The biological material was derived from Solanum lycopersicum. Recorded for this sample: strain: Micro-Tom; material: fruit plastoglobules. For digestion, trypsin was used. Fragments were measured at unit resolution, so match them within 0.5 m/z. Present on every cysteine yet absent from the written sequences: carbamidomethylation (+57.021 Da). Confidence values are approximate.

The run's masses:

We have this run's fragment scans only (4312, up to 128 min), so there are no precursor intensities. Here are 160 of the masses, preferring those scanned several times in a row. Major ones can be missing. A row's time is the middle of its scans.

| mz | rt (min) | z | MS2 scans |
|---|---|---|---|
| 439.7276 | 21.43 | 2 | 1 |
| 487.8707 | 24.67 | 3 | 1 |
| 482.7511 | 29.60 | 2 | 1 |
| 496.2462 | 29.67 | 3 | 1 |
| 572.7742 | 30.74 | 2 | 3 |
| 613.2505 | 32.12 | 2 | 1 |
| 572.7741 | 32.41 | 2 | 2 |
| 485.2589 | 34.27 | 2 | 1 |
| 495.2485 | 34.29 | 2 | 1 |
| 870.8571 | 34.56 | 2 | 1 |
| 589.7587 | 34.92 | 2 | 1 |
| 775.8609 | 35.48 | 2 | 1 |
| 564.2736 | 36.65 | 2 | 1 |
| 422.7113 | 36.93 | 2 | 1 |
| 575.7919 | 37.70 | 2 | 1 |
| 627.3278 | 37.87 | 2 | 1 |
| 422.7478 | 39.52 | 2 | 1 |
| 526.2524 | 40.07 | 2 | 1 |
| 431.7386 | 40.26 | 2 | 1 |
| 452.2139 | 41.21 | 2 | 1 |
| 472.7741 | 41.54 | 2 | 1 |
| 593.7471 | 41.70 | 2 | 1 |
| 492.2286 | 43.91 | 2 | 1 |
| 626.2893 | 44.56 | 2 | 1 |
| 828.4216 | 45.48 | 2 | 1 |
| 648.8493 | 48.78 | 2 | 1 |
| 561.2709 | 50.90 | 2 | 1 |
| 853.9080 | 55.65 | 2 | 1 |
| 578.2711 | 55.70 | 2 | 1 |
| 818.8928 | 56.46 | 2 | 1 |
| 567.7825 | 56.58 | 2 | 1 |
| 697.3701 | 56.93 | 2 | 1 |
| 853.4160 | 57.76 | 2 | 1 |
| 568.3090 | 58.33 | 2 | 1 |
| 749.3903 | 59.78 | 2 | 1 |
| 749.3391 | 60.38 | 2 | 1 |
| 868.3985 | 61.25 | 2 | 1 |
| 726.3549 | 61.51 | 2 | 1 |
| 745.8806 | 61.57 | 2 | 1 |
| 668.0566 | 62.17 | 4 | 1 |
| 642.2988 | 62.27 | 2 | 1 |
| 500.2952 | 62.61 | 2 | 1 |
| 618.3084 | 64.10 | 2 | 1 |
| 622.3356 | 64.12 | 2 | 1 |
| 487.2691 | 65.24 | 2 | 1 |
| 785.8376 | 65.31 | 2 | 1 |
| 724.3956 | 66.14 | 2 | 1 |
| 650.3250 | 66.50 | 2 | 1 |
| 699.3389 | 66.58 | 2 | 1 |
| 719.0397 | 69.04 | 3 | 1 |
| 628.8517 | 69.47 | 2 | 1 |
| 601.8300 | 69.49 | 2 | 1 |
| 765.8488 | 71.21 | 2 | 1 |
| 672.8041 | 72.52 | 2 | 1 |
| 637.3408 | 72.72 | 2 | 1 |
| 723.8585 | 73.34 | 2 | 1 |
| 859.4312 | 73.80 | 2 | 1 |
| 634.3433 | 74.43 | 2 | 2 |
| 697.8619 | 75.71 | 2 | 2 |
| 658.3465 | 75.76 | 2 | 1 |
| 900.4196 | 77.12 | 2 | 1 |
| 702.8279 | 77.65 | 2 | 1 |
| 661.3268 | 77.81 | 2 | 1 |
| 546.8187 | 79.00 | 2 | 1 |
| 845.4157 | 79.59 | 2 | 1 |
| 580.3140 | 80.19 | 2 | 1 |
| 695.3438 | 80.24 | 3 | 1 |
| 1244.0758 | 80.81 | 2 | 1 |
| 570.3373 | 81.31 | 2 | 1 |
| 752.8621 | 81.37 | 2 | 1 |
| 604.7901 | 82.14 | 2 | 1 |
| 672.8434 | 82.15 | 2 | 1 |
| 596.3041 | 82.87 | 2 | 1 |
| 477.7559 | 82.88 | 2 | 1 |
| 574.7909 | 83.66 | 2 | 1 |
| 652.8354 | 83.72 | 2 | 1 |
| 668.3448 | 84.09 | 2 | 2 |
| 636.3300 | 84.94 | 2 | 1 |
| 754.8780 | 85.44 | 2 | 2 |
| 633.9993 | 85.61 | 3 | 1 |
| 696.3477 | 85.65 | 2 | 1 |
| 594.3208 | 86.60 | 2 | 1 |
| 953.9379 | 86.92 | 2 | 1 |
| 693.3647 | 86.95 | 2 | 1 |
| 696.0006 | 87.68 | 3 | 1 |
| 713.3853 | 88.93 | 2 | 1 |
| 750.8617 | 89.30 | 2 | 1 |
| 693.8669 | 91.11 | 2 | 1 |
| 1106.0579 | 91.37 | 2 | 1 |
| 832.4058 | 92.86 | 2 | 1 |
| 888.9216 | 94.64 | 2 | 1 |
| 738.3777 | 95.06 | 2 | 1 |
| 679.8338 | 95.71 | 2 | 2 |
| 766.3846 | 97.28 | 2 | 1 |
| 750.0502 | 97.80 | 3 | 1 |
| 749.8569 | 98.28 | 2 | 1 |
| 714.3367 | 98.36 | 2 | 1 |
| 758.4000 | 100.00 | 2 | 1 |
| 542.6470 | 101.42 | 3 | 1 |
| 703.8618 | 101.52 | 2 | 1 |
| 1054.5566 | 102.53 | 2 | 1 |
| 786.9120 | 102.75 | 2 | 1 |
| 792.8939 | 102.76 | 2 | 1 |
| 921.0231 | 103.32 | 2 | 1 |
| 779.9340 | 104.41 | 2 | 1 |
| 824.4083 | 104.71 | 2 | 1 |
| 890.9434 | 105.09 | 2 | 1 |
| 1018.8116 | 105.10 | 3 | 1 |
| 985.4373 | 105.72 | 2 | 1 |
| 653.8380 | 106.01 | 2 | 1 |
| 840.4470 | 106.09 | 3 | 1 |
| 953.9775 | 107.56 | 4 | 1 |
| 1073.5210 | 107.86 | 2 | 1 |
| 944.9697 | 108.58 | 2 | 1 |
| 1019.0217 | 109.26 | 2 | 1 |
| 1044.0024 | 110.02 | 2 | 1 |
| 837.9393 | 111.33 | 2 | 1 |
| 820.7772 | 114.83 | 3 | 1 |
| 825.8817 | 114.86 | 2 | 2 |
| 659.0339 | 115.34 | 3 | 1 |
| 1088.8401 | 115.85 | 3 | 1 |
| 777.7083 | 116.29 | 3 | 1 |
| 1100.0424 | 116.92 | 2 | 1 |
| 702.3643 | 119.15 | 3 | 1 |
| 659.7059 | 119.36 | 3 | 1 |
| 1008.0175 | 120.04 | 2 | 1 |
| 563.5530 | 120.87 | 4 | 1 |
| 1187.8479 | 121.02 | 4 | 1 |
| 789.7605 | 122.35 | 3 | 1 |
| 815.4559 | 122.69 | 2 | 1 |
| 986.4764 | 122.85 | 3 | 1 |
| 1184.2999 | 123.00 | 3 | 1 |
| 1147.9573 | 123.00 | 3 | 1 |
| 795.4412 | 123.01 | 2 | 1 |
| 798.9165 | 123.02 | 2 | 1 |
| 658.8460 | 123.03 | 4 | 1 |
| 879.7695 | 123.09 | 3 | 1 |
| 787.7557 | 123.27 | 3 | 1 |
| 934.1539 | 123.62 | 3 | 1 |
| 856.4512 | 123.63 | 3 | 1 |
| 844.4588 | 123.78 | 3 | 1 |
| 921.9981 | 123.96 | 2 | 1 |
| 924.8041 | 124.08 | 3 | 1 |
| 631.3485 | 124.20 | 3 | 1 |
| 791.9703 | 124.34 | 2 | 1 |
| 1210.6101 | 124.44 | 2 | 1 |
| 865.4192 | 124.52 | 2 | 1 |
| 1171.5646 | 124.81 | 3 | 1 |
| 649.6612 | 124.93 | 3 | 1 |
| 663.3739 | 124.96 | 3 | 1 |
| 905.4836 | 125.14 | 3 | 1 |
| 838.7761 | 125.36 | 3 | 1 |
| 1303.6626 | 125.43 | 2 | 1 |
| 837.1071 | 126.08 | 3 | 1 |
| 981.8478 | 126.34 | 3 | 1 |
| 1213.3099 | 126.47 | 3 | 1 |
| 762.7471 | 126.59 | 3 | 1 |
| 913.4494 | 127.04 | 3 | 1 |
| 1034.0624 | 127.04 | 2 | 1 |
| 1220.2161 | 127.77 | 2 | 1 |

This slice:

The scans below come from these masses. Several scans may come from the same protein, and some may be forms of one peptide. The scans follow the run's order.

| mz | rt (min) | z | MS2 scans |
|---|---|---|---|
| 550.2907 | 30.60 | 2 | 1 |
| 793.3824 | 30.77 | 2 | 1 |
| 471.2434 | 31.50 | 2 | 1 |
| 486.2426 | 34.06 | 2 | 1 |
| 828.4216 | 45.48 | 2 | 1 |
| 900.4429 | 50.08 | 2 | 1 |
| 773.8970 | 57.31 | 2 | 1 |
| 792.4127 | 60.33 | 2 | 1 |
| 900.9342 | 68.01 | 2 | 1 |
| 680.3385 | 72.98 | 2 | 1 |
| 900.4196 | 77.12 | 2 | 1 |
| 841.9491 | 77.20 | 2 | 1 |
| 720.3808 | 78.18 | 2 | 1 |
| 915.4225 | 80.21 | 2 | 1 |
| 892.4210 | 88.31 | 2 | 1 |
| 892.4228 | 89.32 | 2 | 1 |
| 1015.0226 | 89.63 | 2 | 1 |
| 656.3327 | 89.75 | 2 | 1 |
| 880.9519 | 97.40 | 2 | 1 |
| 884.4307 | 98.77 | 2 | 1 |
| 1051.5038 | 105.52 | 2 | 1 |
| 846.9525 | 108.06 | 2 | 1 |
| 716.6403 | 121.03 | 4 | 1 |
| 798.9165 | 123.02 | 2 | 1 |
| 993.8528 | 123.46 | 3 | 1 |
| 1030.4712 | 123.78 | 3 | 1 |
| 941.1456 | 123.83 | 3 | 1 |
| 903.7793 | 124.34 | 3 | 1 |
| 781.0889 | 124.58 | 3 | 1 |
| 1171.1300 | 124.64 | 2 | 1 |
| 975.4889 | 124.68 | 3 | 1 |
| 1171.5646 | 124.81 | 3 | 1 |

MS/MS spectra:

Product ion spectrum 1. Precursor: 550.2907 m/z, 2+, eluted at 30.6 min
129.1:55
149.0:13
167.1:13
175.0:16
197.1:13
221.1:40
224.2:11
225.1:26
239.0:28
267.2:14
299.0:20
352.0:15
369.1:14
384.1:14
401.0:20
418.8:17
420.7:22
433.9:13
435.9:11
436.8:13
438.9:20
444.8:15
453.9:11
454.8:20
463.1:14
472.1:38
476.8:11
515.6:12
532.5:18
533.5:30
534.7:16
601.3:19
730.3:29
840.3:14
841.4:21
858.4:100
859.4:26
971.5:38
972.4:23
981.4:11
Best hit: KIQEEAPER (0.99)
Source protein: Uncharacterized protein (A0A3Q7FEY7)
Ion assignments: 175.0 y1; 224.2 b2-H2O; 225.1 b2-NH3; 472.1 y4; 601.3 y5; 730.3 y6; 858.4 y7; 859.4 y7 M+1; 971.5 y8; 972.4 y8 M+1

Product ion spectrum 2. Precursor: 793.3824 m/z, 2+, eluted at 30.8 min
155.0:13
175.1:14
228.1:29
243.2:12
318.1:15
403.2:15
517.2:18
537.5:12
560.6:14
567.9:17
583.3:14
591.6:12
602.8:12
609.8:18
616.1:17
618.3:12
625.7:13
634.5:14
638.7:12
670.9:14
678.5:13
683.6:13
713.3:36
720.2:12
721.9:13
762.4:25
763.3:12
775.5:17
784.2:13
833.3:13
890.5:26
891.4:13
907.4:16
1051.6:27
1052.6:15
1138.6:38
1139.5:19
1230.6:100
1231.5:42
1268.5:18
Best hit: INQPDQGAGSSQGAQK (0.99)
Source protein: a variant or close relative of Uncharacterized protein (LOC101264577, A0A3Q7IPD0)
Ion assignments: 228.1 b2; 403.2 y4; 618.3 y6; 670.9 y14-H2O++; 762.4 y8; 763.3 y8 M+1; 784.2 p-H2O++; 833.3 y9; 890.5 y10; 891.4 y10 M+1; 1230.6 y13; 1231.5 y13 M+1

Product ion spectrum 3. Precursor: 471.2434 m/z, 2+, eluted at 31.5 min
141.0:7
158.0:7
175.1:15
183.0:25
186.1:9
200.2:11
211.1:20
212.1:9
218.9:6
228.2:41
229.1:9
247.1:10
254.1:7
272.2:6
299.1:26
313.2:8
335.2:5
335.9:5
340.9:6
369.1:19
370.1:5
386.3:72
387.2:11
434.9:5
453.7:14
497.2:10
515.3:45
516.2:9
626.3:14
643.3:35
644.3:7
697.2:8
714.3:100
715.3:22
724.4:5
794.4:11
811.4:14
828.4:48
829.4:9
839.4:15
Best hit: LNAQEPNR (0.99)
Source protein: Uncharacterized protein (A0A3Q7FEY7)
Ion assignments: 158.0 y1-NH3; 175.1 y1; 200.2 a2; 211.1 b2-NH3; 228.2 b2; 272.2 y2-NH3; 299.1 b3; 313.2 y5-H2O++; 369.1 y3-NH3; 370.1 y3-NH3 M+1; 386.3 y3; 387.2 y3 M+1; 497.2 y4-H2O; 515.3 y4; 516.2 y4 M+1; 626.3 y5-NH3; 643.3 y5; 644.3 y5 M+1; 697.2 y6-NH3; 714.3 y6; 715.3 y6 M+1; 811.4 y7-NH3; 828.4 y7; 829.4 y7 M+1

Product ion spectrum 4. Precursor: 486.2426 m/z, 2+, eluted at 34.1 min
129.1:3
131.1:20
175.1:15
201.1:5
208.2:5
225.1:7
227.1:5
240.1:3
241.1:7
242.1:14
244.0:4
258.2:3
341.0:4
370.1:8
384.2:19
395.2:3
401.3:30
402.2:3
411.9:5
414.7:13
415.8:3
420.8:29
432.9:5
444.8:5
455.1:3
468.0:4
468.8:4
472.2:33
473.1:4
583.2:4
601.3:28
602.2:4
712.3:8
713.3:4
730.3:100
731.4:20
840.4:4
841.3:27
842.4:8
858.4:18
Compared with scan 1, the neutral mass is about 128.10 Da lighter. Shared peaks include scan 1's y1, y4, y5, y6 and y7.
Best hit: IQEEAPER (0.99)
Source protein: Uncharacterized protein (A0A3Q7FEY7)
Ion assignments: 175.1 y1; 225.1 b2-NH3; 242.1 b2; 384.2 y3-NH3; 401.3 y3; 402.2 y3 M+1; 420.8 y7-H2O++; 472.2 y4; 473.1 y4 M+1; 583.2 y5-H2O; 601.3 y5; 602.2 y5 M+1; 712.3 y6-H2O; 730.3 y6; 731.4 y6 M+1; 840.4 y7-H2O; 841.3 y7-NH3; 842.4 y7-NH3 M+1; 858.4 y7

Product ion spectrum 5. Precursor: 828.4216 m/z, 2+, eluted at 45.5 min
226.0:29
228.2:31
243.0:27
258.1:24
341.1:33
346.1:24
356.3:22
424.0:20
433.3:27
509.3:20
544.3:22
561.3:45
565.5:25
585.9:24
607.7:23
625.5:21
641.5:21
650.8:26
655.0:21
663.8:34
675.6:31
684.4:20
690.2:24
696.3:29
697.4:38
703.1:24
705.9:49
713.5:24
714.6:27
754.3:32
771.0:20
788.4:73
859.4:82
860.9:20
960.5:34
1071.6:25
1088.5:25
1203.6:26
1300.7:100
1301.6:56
Best hit: INQPDQTAGGIQSAQK (0.99)
Source protein: Uncharacterized protein (LOC101264577, A0A3Q7IPD0)
Ion assignments: 228.2 b2; 258.1 y2-NH3; 346.1 y3; 356.3 b3; 433.3 y4; 544.3 y5-NH3; 561.3 y5; 650.8 y13++; 696.3 b6; 788.4 y8; 859.4 y9; 960.5 y10; 1071.6 y11-NH3; 1088.5 y11; 1203.6 y12; 1300.7 y13; 1301.6 y13 M+1

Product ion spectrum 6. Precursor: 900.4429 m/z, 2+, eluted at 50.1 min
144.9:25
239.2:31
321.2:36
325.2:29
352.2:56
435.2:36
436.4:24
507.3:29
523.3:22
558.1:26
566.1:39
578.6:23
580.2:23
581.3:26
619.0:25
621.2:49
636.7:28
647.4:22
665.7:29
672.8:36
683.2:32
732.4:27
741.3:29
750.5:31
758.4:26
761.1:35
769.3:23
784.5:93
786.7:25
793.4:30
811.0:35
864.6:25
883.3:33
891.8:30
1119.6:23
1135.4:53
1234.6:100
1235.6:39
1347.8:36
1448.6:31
Best hit: TLHTIVQEQENADSSK (0.99)
Source protein: NADPH--cytochrome P450 reductase (A0A3Q7G913)
Ion assignments: 321.2 y3; 352.2 b3; 435.2 b4-H2O; 507.3 y5; 566.1 b5; 621.2 y6; 647.4 b6-H2O; 683.2 b12++; 732.4 y7-H2O; 750.5 y7; 793.4 b7; 1135.4 y10; 1234.6 y11; 1235.6 y11 M+1; 1347.8 y12; 1448.6 y13

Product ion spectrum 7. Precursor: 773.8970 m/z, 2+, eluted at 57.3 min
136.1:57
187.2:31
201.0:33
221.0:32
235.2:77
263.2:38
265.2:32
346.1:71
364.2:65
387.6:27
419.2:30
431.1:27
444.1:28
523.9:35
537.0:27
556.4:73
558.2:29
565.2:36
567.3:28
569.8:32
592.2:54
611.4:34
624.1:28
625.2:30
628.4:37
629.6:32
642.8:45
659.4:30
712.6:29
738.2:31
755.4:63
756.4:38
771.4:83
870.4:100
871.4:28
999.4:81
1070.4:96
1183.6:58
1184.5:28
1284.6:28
Best hit: VYTLAEVSQHNSAK (0.99)
Source protein: a variant or close relative of Cytochrome b5 heme-binding domain-containing protein (LOC101257772, A0A3Q7GPF1)
Ion assignments: 136.1 imm Y; 235.2 a2; 263.2 b2; 346.1 b3-H2O; 364.2 b3; 419.2 y4; 556.4 y5; 592.2 y11++; 642.8 y12++; 659.4 b6-H2O; 771.4 y7; 870.4 y8; 871.4 y8 M+1; 999.4 y9; 1070.4 y10; 1183.6 y11; 1184.5 y11 M+1; 1284.6 y12

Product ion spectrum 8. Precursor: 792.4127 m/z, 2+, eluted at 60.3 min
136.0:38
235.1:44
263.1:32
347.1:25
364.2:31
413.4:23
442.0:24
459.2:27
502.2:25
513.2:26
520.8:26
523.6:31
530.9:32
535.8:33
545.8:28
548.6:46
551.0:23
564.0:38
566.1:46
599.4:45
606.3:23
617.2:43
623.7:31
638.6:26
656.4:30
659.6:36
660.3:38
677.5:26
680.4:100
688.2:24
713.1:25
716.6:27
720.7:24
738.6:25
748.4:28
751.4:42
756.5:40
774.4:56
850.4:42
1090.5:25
Best hit: VYTLQEVAPHNNAK (0.90)
Source protein: Cytochrome b5 heme-binding domain-containing protein (LOC101257772, A0A3Q7GPF1)
Ion assignments: 136.0 imm Y; 235.1 a2; 263.1 b2; 347.1 b3-NH3; 364.2 b3; 459.2 b4-H2O; 680.4 y6; 751.4 y7; 850.4 y8; 1090.5 y10-NH3

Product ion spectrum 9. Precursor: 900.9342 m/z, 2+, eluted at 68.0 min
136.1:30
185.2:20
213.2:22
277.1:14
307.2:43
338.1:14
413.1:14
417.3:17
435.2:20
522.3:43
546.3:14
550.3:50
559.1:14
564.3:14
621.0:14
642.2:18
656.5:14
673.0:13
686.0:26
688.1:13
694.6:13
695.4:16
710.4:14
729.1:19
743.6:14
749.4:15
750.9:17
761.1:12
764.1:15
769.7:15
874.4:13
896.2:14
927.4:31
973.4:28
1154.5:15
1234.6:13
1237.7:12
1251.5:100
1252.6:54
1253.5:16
Best hit: VLAEHPNISFEEQCK (0.99)
Source protein: Carbonic anhydrase (A0A3Q7F088)
Ion assignments: 185.2 a2; 213.2 b2; 307.2 y2; 413.1 b4; 417.3 y3-H2O; 435.2 y3; 522.3 a5; 550.3 b5; 564.3 y4; 686.0 y11-H2O++; 874.4 b8; 927.4 y7; 1154.5 y9; 1234.6 y10-NH3; 1237.7 b11; 1251.5 y10; 1252.6 y10 M+1

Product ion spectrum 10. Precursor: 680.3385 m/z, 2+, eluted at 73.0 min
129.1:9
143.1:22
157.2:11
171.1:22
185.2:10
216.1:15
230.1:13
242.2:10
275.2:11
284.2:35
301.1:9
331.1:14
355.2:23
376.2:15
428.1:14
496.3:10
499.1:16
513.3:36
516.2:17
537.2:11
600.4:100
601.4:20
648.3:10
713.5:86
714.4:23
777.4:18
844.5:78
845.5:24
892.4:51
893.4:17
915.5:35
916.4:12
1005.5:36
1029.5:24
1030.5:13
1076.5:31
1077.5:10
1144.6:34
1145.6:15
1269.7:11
Best hit: TNDNAMISPLAGR (0.99)
Source protein: Uncharacterized protein (A0A3Q7FEY7)
Ion assignments: 157.2 y1-H2O; 216.1 b2; 331.1 b3; 428.1 b4-NH3; 496.3 y5-NH3; 499.1 b5-NH3; 513.3 y5; 516.2 b5; 600.4 y6; 601.4 y6 M+1; 713.5 y7; 714.4 y7 M+1; 844.5 y8; 845.5 y8 M+1; 915.5 y9; 916.4 y9 M+1; 1029.5 y10; 1030.5 y10 M+1; 1144.6 y11; 1145.6 y11 M+1

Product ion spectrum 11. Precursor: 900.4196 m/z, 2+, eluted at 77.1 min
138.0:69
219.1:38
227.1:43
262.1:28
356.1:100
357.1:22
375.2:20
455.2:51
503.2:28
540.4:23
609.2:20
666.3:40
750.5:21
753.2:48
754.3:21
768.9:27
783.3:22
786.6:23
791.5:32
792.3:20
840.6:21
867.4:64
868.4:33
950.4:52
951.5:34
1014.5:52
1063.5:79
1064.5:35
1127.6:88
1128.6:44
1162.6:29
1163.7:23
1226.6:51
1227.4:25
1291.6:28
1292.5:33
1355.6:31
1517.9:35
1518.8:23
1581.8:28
Best hit: AM[Oxidation]PEEVLM[Oxidation]NSYQISR (0.99)
Source protein: Uncharacterized protein (A0A3Q7FEY7)
Ion assignments: 219.1 b2; 262.1 y2; 375.2 y3; 503.2 y4; 666.3 y5; 753.2 y6; 754.3 y6 M+1; 791.5 y13++; 867.4 y7; 868.4 y7 M+1; 1014.5 y8; 1127.6 y9; 1128.6 y9 M+1; 1226.6 y10; 1227.4 y10 M+1; 1355.6 y11; 1581.8 y13

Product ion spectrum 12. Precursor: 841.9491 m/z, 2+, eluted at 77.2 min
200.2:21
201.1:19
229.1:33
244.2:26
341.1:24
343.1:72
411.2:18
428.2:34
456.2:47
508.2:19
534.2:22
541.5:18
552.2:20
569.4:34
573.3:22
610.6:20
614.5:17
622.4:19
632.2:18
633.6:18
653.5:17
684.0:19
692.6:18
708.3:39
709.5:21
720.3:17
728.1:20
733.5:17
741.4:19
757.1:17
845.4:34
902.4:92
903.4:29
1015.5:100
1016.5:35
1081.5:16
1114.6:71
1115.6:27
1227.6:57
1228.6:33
Best hit: VENILVIGHSSCGGIK (0.99)
Source protein: Carbonic anhydrase (A0A3Q7F088)
Ion assignments: 229.1 b2; 343.1 b3; 428.2 a4; 456.2 b4; 508.2 y10++; 534.2 y5; 552.2 b5-NH3; 569.4 b5; 614.5 y12++; 684.0 b13++; 708.3 y7; 709.5 y7 M+1; 728.1 y14++; 845.4 y8; 902.4 y9; 903.4 y9 M+1; 1015.5 y10; 1016.5 y10 M+1; 1114.6 y11; 1115.6 y11 M+1; 1227.6 y12; 1228.6 y12 M+1

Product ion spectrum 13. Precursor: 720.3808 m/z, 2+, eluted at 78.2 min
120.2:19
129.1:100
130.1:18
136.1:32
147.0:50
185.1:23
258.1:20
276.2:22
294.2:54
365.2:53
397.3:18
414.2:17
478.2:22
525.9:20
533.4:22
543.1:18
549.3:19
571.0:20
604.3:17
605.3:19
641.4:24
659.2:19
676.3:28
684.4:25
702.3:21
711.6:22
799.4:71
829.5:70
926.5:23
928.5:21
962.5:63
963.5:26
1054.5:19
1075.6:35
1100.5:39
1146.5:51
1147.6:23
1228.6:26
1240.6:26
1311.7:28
Best hit: KAGEQGLDYIAFK (0.99)
Source protein: Uncharacterized protein (A0A3Q7FEY7)
Ion assignments: 120.2 imm F; 129.1 y1-H2O; 136.1 imm Y; 147.0 y1; 276.2 y2-H2O; 294.2 y2; 365.2 y3; 478.2 y4; 641.4 y5; 684.4 b7; 711.6 p-H2O++; 799.4 b8; 926.5 y8; 962.5 b9; 963.5 b9 M+1; 1054.5 y9; 1075.6 b10; 1146.5 b11; 1147.6 b11 M+1; 1240.6 y11; 1311.7 y12

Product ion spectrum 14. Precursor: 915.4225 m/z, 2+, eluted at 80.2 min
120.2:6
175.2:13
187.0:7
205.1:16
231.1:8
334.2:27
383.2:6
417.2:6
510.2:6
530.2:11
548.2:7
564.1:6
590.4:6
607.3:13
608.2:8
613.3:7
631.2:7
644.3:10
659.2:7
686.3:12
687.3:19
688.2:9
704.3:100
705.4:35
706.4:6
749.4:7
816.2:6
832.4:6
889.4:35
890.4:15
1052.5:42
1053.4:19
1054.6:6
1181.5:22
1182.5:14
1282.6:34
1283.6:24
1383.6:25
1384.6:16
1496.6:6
Best hit: FGELTTEYGQPPGYDR (0.99)
Source protein: dolichyl-diphosphooligosaccharide--protein glycotransferase (LOC101259924, A0A3Q7FQI8)
Ion assignments: 175.2 y1; 187.0 b2-H2O; 205.1 b2; 334.2 b3; 510.2 y4; 530.2 b5-H2O; 548.2 b5; 590.4 y5-NH3; 607.3 y5; 631.2 b6-H2O; 686.3 y6-H2O; 687.3 y6-NH3; 688.2 y6-NH3 M+1; 704.3 y6; 705.4 y6 M+1; 832.4 y7; 889.4 y8; 890.4 y8 M+1; 1052.5 y9; 1053.4 y9 M+1; 1181.5 y10; 1182.5 y10 M+1; 1282.6 y11; 1283.6 y11 M+1; 1383.6 y12; 1384.6 y12 M+1; 1496.6 y13

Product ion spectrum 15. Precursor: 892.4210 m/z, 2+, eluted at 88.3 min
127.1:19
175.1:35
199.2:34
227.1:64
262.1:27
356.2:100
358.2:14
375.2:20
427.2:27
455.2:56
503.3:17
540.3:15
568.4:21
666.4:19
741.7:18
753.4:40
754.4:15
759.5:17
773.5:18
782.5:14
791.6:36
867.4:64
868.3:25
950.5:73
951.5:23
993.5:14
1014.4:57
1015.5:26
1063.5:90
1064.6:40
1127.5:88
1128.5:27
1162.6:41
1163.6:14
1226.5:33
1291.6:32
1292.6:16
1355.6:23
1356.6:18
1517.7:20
Compared with scan 11, the neutral mass is about 16.00 Da lighter. Shared peaks include that scan's y5, y6, y7, y8, y9, y10, y11 and y13++.
Best hit: AMPEEVLM[Oxidation]NSYQISR (0.99)
Source protein: Uncharacterized protein (A0A3Q7FEY7)
Ion assignments: 175.1 y1; 262.1 y2; 358.2 y3-NH3; 375.2 y3; 503.3 y4; 540.3 b5-H2O; 666.4 y5; 753.4 y6; 754.4 y6 M+1; 782.5 y13-H2O++; 791.6 y13++; 867.4 y7; 868.3 y7 M+1; 1014.4 y8; 1015.5 y8 M+1; 1127.5 y9; 1128.5 y9 M+1; 1226.5 y10; 1355.6 y11; 1356.6 y11 M+1

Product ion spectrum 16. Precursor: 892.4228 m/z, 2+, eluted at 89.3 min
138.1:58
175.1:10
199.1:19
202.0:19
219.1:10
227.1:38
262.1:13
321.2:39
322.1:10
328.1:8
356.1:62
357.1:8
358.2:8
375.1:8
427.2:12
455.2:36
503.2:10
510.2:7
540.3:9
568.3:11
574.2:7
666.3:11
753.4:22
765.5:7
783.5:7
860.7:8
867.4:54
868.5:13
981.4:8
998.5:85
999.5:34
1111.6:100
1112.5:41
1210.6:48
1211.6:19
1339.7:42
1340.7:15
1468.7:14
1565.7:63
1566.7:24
The same precursor as scan 15. A modification may sit on another residue here, which would move the fragments between the two sites. The peaks in common include scan 15's y1, y2, y3, y4, y5, y6 and y7.
Best hit: AM[Oxidation]PEEVLMNSYQISR (0.99)
Source protein: Uncharacterized protein (A0A3Q7FEY7)
Ion assignments: 175.1 y1; 202.0 b2-NH3; 219.1 b2; 262.1 y2; 375.1 y3; 427.2 b4-H2O; 503.2 y4; 574.2 b5; 666.3 y5; 753.4 y6; 783.5 y13++; 867.4 y7; 868.5 y7 M+1; 981.4 y8-NH3; 998.5 y8; 999.5 y8 M+1; 1111.6 y9; 1112.5 y9 M+1; 1210.6 y10; 1211.6 y10 M+1; 1339.7 y11; 1340.7 y11 M+1; 1468.7 y12; 1565.7 y13; 1566.7 y13 M+1

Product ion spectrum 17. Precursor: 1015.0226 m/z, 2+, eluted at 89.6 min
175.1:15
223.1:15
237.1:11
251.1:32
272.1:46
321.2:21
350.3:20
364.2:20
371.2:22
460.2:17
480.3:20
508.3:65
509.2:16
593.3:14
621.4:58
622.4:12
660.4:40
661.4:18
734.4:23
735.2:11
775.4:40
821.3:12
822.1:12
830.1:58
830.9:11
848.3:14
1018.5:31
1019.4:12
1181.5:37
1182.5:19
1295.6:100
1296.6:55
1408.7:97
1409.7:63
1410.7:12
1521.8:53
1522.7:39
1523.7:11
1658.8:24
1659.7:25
Best hit: VSPSHILNFQPGEAFMVR (0.90)
Source protein: Carbonic anhydrase (A0A3Q7F088)
Ion assignments: 175.1 y1; 371.2 b4; 480.3 a5; 508.3 b5; 509.2 b5 M+1; 593.3 a6; 621.4 b6; 622.4 b6 M+1; 734.4 b7; 830.1 y14++; 848.3 b8; 1181.5 y10; 1182.5 y10 M+1; 1295.6 y11; 1296.6 y11 M+1; 1408.7 y12; 1409.7 y12 M+1; 1521.8 y13; 1522.7 y13 M+1; 1658.8 y14; 1659.7 y14 M+1

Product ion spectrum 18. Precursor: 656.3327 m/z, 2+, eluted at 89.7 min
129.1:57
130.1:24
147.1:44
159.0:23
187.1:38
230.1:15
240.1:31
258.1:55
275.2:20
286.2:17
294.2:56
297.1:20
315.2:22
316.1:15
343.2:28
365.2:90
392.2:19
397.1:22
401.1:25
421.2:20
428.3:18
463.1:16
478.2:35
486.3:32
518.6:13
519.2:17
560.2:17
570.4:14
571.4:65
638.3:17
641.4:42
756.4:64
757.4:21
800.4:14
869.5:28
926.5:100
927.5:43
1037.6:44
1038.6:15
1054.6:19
Compared with scan 13, the neutral mass is about 128.10 Da lighter. Recurring here: that scan's y1, y2, y3, y4, y5, y8 and y9.
Best hit: AGEQGLDYIAFK (0.99)
Source protein: Uncharacterized protein (A0A3Q7FEY7)
Ion assignments: 129.1 b2; 147.1 y1; 230.1 a3; 240.1 b3-H2O; 258.1 b3; 294.2 y2; 365.2 y3; 478.2 y4; 641.4 y5; 756.4 y6; 757.4 y6 M+1; 869.5 y7; 926.5 y8; 927.5 y8 M+1; 1037.6 y9-NH3; 1038.6 y9-NH3 M+1; 1054.6 y9

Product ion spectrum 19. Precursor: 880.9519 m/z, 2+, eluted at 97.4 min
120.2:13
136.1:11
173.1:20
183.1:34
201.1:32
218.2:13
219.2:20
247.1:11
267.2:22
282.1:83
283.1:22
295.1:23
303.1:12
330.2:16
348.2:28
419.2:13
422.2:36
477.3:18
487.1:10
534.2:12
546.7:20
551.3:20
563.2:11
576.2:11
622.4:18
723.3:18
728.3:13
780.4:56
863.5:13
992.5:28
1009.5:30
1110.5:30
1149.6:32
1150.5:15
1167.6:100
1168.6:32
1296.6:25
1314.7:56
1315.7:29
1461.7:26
Best hit: VTVFFGTQTGTAEGFAK (0.90)
Source protein: NADPH--cytochrome P450 reductase (A0A3Q7G913)
Ion assignments: 120.2 imm F; 173.1 a2; 183.1 b2-H2O; 201.1 b2; 218.2 y2; 282.1 b3-H2O; 348.2 y3-NH3; 419.2 a4; 422.2 y4; 534.2 y5-NH3; 551.3 y5; 622.4 y6; 723.3 y7; 780.4 y8; 863.5 b8-NH3 or y9-H2O; 992.5 y10-NH3; 1009.5 y10; 1110.5 y11; 1149.6 y12-H2O; 1167.6 y12; 1168.6 y12 M+1; 1296.6 y13-H2O; 1314.7 y13; 1315.7 y13 M+1; 1461.7 y14

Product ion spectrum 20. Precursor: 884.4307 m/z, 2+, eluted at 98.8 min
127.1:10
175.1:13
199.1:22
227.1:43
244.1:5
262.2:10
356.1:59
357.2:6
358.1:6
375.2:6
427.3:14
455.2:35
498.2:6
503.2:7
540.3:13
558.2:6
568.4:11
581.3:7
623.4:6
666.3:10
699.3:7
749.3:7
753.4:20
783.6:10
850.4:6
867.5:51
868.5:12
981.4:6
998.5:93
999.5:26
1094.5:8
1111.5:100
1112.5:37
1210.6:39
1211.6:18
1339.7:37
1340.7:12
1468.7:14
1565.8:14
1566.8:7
Relative to scan 15, this peptide measures about 15.98 Da lighter. Recurring here: scan 15's y2, y3, y4, y5, y6 and y7. Moved by the same mass, divided by the ion's charge: that scan's y8 to 998.5, y9 to 1111.5, y10 to 1210.6, y11 to 1339.7, y13++ to 783.6.
Best hit: AMPEEVLMNSYQISR (0.90)
Source protein: Uncharacterized protein (A0A3Q7FEY7)
Ion assignments: 175.1 y1 or a2; 244.1 y2-H2O; 262.2 y2; 358.1 y3-NH3; 375.2 y3; 503.2 y4; 540.3 b5-H2O; 558.2 b5; 666.3 y5; 753.4 y6; 783.6 y13++; 850.4 y7-NH3; 867.5 y7; 868.5 y7 M+1; 981.4 y8-NH3; 998.5 y8; 999.5 y8 M+1; 1094.5 y9-NH3; 1111.5 y9; 1112.5 y9 M+1; 1210.6 y10; 1211.6 y10 M+1; 1339.7 y11; 1340.7 y11 M+1; 1468.7 y12; 1565.8 y13; 1566.8 y13 M+1

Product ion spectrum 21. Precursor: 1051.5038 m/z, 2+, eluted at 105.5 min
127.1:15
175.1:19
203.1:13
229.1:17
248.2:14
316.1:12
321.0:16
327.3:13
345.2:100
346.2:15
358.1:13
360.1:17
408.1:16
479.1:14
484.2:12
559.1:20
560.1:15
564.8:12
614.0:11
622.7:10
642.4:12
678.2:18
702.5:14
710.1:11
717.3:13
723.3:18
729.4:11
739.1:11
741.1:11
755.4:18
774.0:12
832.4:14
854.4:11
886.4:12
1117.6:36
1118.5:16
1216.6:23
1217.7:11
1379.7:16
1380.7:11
Best hit: AMLDEYYVGDIDSATIPTK (0.99)
Source protein: Cytochrome b5 heme-binding domain-containing protein (LOC101257772, A0A3Q7GPF1)
Ion assignments: 175.1 a2; 203.1 b2; 248.2 y2; 316.1 b3; 327.3 y3-H2O; 345.2 y3; 559.1 y11++ or y5; 717.3 y7; 723.3 b6; 832.4 y8; 886.4 b7; 1117.6 y11; 1118.5 y11 M+1; 1216.6 y12; 1217.7 y12 M+1; 1379.7 y13; 1380.7 y13 M+1

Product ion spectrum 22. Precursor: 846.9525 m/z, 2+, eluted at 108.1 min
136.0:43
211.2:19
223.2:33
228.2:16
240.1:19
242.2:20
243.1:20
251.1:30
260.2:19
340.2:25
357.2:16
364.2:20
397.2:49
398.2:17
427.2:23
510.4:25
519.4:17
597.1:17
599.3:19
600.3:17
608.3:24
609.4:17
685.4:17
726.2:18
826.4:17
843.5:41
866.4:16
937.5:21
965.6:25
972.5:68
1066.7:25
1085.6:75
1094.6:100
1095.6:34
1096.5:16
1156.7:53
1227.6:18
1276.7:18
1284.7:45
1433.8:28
Best hit: YSGTGAAIEYAVLHLK (0.99)
Source protein: Carbonic anhydrase (A0A3Q7F088)
Ion assignments: 223.2 a2; 242.2 y2-H2O; 243.1 y2-NH3; 251.1 b2; 260.2 y2; 397.2 y3; 398.2 y3 M+1; 510.4 y4; 608.3 b7; 609.4 y5; 826.4 y7-NH3; 843.5 y7; 972.5 y8; 1085.6 y9; 1156.7 y10; 1227.6 y11; 1284.7 y12; 1433.8 b14

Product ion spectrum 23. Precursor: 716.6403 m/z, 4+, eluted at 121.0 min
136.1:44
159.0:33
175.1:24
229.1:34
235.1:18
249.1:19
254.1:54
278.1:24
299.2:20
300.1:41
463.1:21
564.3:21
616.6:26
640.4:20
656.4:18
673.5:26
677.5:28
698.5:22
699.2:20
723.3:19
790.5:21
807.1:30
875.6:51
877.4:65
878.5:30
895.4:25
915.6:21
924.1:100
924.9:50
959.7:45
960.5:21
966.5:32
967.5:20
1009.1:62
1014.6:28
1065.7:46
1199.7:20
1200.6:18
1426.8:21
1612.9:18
Best hit: GTLYNNAIVAPHWNLNAHSIIYIIR (0.99)
Source protein: Uncharacterized protein (A0A3Q7FEY7)
Ion assignments: 136.1 imm Y; 175.1 y1; 254.1 b3-H2O; 564.3 y4; 616.6 y15+++; 640.4 y16+++; 673.5 y17+++; 677.5 y5; 790.5 y6; 807.1 y13++; 875.6 y14++; 877.4 y7; 878.5 y7 M+1; 924.1 y15++; 959.7 y16++; 1009.1 y17++; 1014.6 y8; 1065.7 y18++; 1199.7 y10; 1200.6 y10 M+1; 1426.8 y12; 1612.9 y13

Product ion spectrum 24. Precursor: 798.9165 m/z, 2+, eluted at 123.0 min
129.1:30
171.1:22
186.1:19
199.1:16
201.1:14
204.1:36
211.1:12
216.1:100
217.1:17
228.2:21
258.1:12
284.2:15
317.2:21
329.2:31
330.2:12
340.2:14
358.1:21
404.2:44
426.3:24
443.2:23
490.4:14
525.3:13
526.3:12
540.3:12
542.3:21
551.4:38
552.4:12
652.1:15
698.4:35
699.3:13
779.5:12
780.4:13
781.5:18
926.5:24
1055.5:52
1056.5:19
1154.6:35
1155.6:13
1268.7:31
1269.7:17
Best hit: TNLNVEEVFFSIGK (0.99)
Source protein: a variant or close relative of Uncharacterized protein (LOC101264577, A0A3Q7IPD0)
Ion assignments: 129.1 y1-H2O; 186.1 y2-H2O; 199.1 b2-NH3; 204.1 y2; 216.1 b2; 317.2 y3; 329.2 b3; 404.2 y4; 426.3 b4-NH3; 443.2 b4; 525.3 b5-NH3; 542.3 b5; 551.4 y5; 552.4 y5 M+1; 698.4 y6; 699.3 y6 M+1; 779.5 y7-H2O; 780.4 y7-NH3; 926.5 y8; 1055.5 y9; 1056.5 y9 M+1; 1154.6 y10; 1155.6 y10 M+1; 1268.7 y11; 1269.7 y11 M+1

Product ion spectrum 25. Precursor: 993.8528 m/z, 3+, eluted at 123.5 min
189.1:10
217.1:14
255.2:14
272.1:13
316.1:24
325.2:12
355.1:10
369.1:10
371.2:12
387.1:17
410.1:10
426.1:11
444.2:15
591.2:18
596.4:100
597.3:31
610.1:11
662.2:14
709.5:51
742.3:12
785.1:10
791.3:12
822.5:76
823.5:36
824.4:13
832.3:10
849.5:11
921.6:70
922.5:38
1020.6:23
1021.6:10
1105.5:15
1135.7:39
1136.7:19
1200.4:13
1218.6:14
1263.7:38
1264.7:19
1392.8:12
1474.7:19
Best hit: SEVAGFAGEEQLGQALEGADVVIIPAGVPR (0.99)
Source protein: Malate dehydrogenase (mMDH1, A0A3Q7HGQ2)
Ion assignments: 189.1 a2; 217.1 b2; 255.2 y2-NH3; 272.1 y2; 316.1 b3; 355.1 y7++; 369.1 b4-H2O; 371.2 y3; 387.1 b4; 410.1 y4-H2O; 444.2 b5; 591.2 b6; 596.4 y6; 597.3 y6 M+1; 662.2 b7; 709.5 y7; 822.5 y8; 823.5 y8 M+1; 921.6 y9; 922.5 y9 M+1; 1020.6 y10; 1021.6 y10 M+1; 1105.5 b11; 1135.7 y11; 1136.7 y11 M+1; 1218.6 b12; 1263.7 y13; 1264.7 y13 M+1; 1392.8 y14; 1474.7 b15

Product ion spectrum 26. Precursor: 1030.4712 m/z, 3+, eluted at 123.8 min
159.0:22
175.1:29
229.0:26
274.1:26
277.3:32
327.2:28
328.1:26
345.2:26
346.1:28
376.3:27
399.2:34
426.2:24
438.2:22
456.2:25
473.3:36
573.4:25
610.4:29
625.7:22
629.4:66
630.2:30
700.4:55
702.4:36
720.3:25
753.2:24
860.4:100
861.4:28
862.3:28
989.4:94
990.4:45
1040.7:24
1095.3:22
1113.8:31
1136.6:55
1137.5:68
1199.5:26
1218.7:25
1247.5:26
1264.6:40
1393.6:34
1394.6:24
Best hit: FESEAGVVEFWDATQEQFECAGVQAVR (0.99)
Source protein: Uncharacterized protein (A0A3Q7FEY7)
Ion assignments: 159.0 imm W; 175.1 y1; 274.1 y2; 327.2 y3-H2O; 345.2 y3; 346.1 b3-H2O; 473.3 y4; 629.4 y6; 630.2 y6 M+1; 700.4 y7; 702.4 b7-H2O; 720.3 b7; 860.4 y8; 861.4 y8 M+1; 989.4 y9; 990.4 y9 M+1; 1136.6 y10; 1247.5 y11-NH3; 1264.6 y11; 1393.6 y12; 1394.6 y12 M+1

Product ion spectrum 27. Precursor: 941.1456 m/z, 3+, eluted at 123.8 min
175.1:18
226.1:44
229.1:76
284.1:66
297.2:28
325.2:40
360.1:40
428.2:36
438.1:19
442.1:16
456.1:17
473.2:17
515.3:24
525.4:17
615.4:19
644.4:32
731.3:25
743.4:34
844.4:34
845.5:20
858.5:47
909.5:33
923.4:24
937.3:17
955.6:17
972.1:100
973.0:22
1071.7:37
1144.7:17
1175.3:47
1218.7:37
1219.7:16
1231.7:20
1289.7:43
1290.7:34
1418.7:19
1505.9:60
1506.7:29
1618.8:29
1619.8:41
Best hit: GGNMLSGFDPQVLSEAFNVDVEVIRK (0.99)
Source protein: Uncharacterized protein (A0A3Q7FEY7)
Ion assignments: 229.1 b3; 360.1 b4; 456.1 b5-NH3; 473.2 b5; 515.3 y4; 644.4 y5; 743.4 y6; 858.5 y7; 923.4 y16++; 972.1 y17++; 1071.7 y9; 1175.3 y21++; 1218.7 y10; 1219.7 y10 M+1; 1231.7 y22++; 1289.7 y11; 1290.7 y11 M+1; 1418.7 y12; 1505.9 y13; 1506.7 y13 M+1; 1618.8 y14

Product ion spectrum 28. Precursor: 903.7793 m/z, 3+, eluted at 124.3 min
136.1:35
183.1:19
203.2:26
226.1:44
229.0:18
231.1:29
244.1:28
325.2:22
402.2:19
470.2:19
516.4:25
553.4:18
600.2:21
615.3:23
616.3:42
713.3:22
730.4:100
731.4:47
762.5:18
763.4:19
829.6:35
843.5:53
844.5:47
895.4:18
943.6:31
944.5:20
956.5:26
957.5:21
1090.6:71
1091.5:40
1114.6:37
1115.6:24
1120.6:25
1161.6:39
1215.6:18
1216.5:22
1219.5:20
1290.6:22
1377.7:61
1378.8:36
Best hit: GGNM[Oxidation]LSGFDPQVLSEAFNVDVEVIR (0.99)
Source protein: Uncharacterized protein (A0A3Q7FEY7)
Ion assignments: 229.0 b3; 516.4 y4; 615.3 y5 or b7-H2O; 713.3 y6-NH3; 730.4 y6; 731.4 y6 M+1; 829.6 y7; 895.4 b9; 943.6 y8; 944.5 y8 M+1; 956.5 y17-H2O++; 1090.6 y9; 1091.5 y9 M+1; 1120.6 b11; 1161.6 y10; 1219.5 b12; 1290.6 y11; 1377.7 y12; 1378.8 y12 M+1

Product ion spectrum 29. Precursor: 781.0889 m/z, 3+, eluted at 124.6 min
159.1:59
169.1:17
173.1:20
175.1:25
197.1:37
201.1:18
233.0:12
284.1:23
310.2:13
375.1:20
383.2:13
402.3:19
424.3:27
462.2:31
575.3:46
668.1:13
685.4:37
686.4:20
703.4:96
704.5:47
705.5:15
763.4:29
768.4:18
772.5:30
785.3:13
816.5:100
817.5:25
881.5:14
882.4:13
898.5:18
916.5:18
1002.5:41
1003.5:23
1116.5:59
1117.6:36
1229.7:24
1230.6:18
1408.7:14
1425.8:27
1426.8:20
Best hit: ISTVNSNSLPVLNWLQLSAER (0.99)
Source protein: Uncharacterized protein (A0A3Q7FEY7)
Ion assignments: 159.1 imm W; 173.1 a2; 175.1 y1; 201.1 b2; 284.1 b3-H2O; 375.1 y3; 383.2 b4-H2O; 402.3 b8++; 462.2 y4; 575.3 y5; 685.4 y6-H2O; 686.4 y6-H2O M+1; 703.4 y6; 704.5 y6 M+1; 763.4 b14++; 785.3 b8-H2O; 816.5 y7; 817.5 y7 M+1; 898.5 b9-H2O; 916.5 b9; 1002.5 y8; 1003.5 y8 M+1; 1116.5 y9; 1117.6 y9 M+1; 1229.7 y10; 1230.6 y10 M+1; 1425.8 y12; 1426.8 y12 M+1

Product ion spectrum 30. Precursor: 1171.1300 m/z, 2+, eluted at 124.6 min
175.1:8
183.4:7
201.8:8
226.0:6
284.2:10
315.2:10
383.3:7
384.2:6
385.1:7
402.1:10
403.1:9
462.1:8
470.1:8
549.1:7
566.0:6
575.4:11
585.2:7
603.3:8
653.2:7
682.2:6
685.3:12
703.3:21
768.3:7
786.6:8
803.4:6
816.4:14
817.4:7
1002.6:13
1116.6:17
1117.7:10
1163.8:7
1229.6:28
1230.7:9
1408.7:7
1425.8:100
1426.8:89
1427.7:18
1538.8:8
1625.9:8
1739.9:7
Same neutral mass as scan 29, in a different charge state and at about the same time. Recurring here: that scan's y4, y5, y6, y7, y8, y9, y10 and y12.
Best hit: ISTVNSNSLPVLNWLQLSAER (0.99)
Source protein: Uncharacterized protein (A0A3Q7FEY7)
Ion assignments: 175.1 y1; 284.2 b3-H2O; 383.3 b4-H2O; 462.1 y4; 575.4 y5; 585.2 b6-NH3; 685.3 y6-H2O; 703.3 y6; 786.6 b8-NH3; 803.4 b8; 816.4 y7; 817.4 y7 M+1; 1002.6 y8; 1116.6 y9; 1117.7 y9 M+1; 1229.6 y10; 1230.7 y10 M+1; 1408.7 y12-NH3; 1425.8 y12; 1426.8 y12 M+1; 1538.8 y13; 1625.9 y14; 1739.9 y15

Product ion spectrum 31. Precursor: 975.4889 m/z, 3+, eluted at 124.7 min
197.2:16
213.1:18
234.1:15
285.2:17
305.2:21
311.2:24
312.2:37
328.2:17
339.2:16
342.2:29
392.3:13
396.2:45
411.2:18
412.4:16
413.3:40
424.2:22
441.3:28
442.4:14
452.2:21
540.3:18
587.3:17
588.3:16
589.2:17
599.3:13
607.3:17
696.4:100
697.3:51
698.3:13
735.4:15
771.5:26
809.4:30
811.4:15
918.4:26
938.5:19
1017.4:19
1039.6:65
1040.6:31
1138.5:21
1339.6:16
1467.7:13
Best hit: GLNGVPDVVECAFVQSNVTELPFFASK (0.99)
Source protein: Malate dehydrogenase (mMDH1, A0A3Q7HGQ2)
Ion assignments: 234.1 y2; 285.2 b3; 305.2 y3; 342.2 b4; 413.3 a5; 424.2 b5-NH3; 441.3 b5; 452.2 y4; 599.3 y5; 696.4 y6; 697.3 y6 M+1; 735.4 b8-NH3; 809.4 y7; 938.5 y8; 1039.6 y9; 1040.6 y9 M+1; 1138.5 y10; 1339.6 y12; 1467.7 y13

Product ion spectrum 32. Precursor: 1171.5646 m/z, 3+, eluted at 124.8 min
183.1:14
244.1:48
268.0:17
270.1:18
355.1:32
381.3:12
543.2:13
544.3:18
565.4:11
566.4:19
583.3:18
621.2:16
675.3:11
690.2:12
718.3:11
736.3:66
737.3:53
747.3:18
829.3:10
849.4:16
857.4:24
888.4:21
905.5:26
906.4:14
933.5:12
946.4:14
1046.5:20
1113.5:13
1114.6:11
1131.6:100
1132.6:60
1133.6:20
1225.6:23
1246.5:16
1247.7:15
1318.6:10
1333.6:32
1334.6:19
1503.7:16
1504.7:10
Best hit: QSLSYLDGSLPGDFGFDPLGLSDPEGTGGFIEPK (0.90)
Source protein: Chlorophyll a-b binding protein, chloroplastic (CAB-8, A0A3Q7IAX8)
Ion assignments: 244.1 y2; 355.1 y3-H2O; 566.4 y11++; 675.3 b6-NH3; 747.3 y7; 857.4 y17++; 888.4 y9-NH3; 905.5 y9; 906.4 y9 M+1; 1046.5 b10-H2O; 1113.5 y11-H2O; 1114.6 y11-H2O M+1; 1131.6 y11; 1132.6 y11 M+1; 1246.5 y12; 1333.6 y13 or b13; 1503.7 y15; 1504.7 y15 M+1

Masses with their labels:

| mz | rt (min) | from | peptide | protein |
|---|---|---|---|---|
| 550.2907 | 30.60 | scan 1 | KIQEEAPER | Uncharacterized protein (A0A3Q7FEY7) |
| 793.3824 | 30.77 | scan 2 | INQPDQGAGSSQGAQK | a variant or close relative of Uncharacterized protein (A0A3Q7IPD0) |
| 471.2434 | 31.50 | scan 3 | LNAQEPNR | Uncharacterized protein (A0A3Q7FEY7) |
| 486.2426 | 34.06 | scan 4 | IQEEAPER | Uncharacterized protein (A0A3Q7FEY7) |
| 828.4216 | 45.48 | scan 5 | INQPDQTAGGIQSAQK | Uncharacterized protein (A0A3Q7IPD0) |
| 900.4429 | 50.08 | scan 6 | TLHTIVQEQENADSSK | NADPH--cytochrome P450 reductase (A0A3Q7G913) |
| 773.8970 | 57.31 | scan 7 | VYTLAEVSQHNSAK | a variant or close relative of Cytochrome b5 heme-binding domain-containing protein (A0A3Q7GPF1) |
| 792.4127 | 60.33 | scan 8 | VYTLQEVAPHNNAK | Cytochrome b5 heme-binding domain-containing protein (A0A3Q7GPF1) |
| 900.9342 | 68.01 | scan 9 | VLAEHPNISFEEQCK | Carbonic anhydrase (A0A3Q7F088) |
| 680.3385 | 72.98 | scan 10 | TNDNAMISPLAGR | Uncharacterized protein (A0A3Q7FEY7) |
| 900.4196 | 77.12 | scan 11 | AM[Oxidation]PEEVLM[Oxidation]NSYQISR | Uncharacterized protein (A0A3Q7FEY7) |
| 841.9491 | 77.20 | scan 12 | VENILVIGHSSCGGIK | Carbonic anhydrase (A0A3Q7F088) |
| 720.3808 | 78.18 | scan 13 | KAGEQGLDYIAFK | Uncharacterized protein (A0A3Q7FEY7) |
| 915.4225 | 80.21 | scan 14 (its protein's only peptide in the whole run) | FGELTTEYGQPPGYDR | dolichyl-diphosphooligosaccharide--protein glycotransferase (A0A3Q7FQI8) (rests on one peptide) |
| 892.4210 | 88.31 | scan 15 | AMPEEVLM[Oxidation]NSYQISR | Uncharacterized protein (A0A3Q7FEY7) |
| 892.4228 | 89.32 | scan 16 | AM[Oxidation]PEEVLMNSYQISR | Uncharacterized protein (A0A3Q7FEY7) |
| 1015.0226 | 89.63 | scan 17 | VSPSHILNFQPGEAFMVR | Carbonic anhydrase (A0A3Q7F088) |
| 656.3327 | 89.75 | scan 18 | AGEQGLDYIAFK | Uncharacterized protein (A0A3Q7FEY7) |
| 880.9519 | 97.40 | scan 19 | VTVFFGTQTGTAEGFAK | NADPH--cytochrome P450 reductase (A0A3Q7G913) |
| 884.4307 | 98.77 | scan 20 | AMPEEVLMNSYQISR | Uncharacterized protein (A0A3Q7FEY7) |
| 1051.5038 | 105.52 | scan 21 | AMLDEYYVGDIDSATIPTK | Cytochrome b5 heme-binding domain-containing protein (A0A3Q7GPF1) |
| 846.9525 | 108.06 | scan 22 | YSGTGAAIEYAVLHLK | Carbonic anhydrase (A0A3Q7F088) |
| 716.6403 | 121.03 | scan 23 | GTLYNNAIVAPHWNLNAHSIIYIIR | Uncharacterized protein (A0A3Q7FEY7) |
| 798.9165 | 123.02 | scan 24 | TNLNVEEVFFSIGK | a variant or close relative of Uncharacterized protein (A0A3Q7IPD0) |
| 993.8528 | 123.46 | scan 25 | SEVAGFAGEEQLGQALEGADVVIIPAGVPR | mMDH1 |
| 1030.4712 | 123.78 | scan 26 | FESEAGVVEFWDATQEQFECAGVQAVR | Uncharacterized protein (A0A3Q7FEY7) |
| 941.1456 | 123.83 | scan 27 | GGNMLSGFDPQVLSEAFNVDVEVIRK | Uncharacterized protein (A0A3Q7FEY7) |
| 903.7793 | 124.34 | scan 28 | GGNM[Oxidation]LSGFDPQVLSEAFNVDVEVIR | Uncharacterized protein (A0A3Q7FEY7) |
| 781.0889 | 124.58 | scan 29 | ISTVNSNSLPVLNWLQLSAER | Uncharacterized protein (A0A3Q7FEY7) |
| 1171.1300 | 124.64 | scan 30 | ISTVNSNSLPVLNWLQLSAER | Uncharacterized protein (A0A3Q7FEY7) |
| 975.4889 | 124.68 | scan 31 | GLNGVPDVVECAFVQSNVTELPFFASK | mMDH1 |
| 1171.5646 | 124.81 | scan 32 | QSLSYLDGSLPGDFGFDPLGLSDPEGTGGFIEPK | CAB-8 |

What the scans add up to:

- Scans 1, 3, 4, 10, 11, 13, 15, 16, 18, 20, 23, 26, 27, 28, 29 and 30: 12 peptides of Uncharacterized protein (A0A3Q7FEY7). These scans cover residues 1022-1029, 1031-1057, 1207-1240, 1261-1306, 1343-1368 and 1374-1388 of its 1415 residues.
- Scans 2, 5 and 24: 3 peptides of Uncharacterized protein (LOC101264577, A0A3Q7IPD0) or of its close relatives.
- Scans 6 and 19: 2 peptides of NADPH--cytochrome P450 reductase (A0A3Q7G913). These scans cover residues 79-95 and 676-691 of its 710 residues.
- Scans 7, 8 and 21: 3 peptides of Cytochrome b5 heme-binding domain-containing protein (LOC101257772, A0A3Q7GPF1) or of its close relatives.
- Scans 9, 12, 17 and 22: 4 peptides of Carbonic anhydrase (A0A3Q7F088). These scans cover residues 102-119, 133-164 and 194-208 of its 266 residues.
- Scans 25 and 31: 2 peptides of Malate dehydrogenase (mMDH1, A0A3Q7HGQ2). These scans cover residues 84-113 and 276-302 of its 348 residues.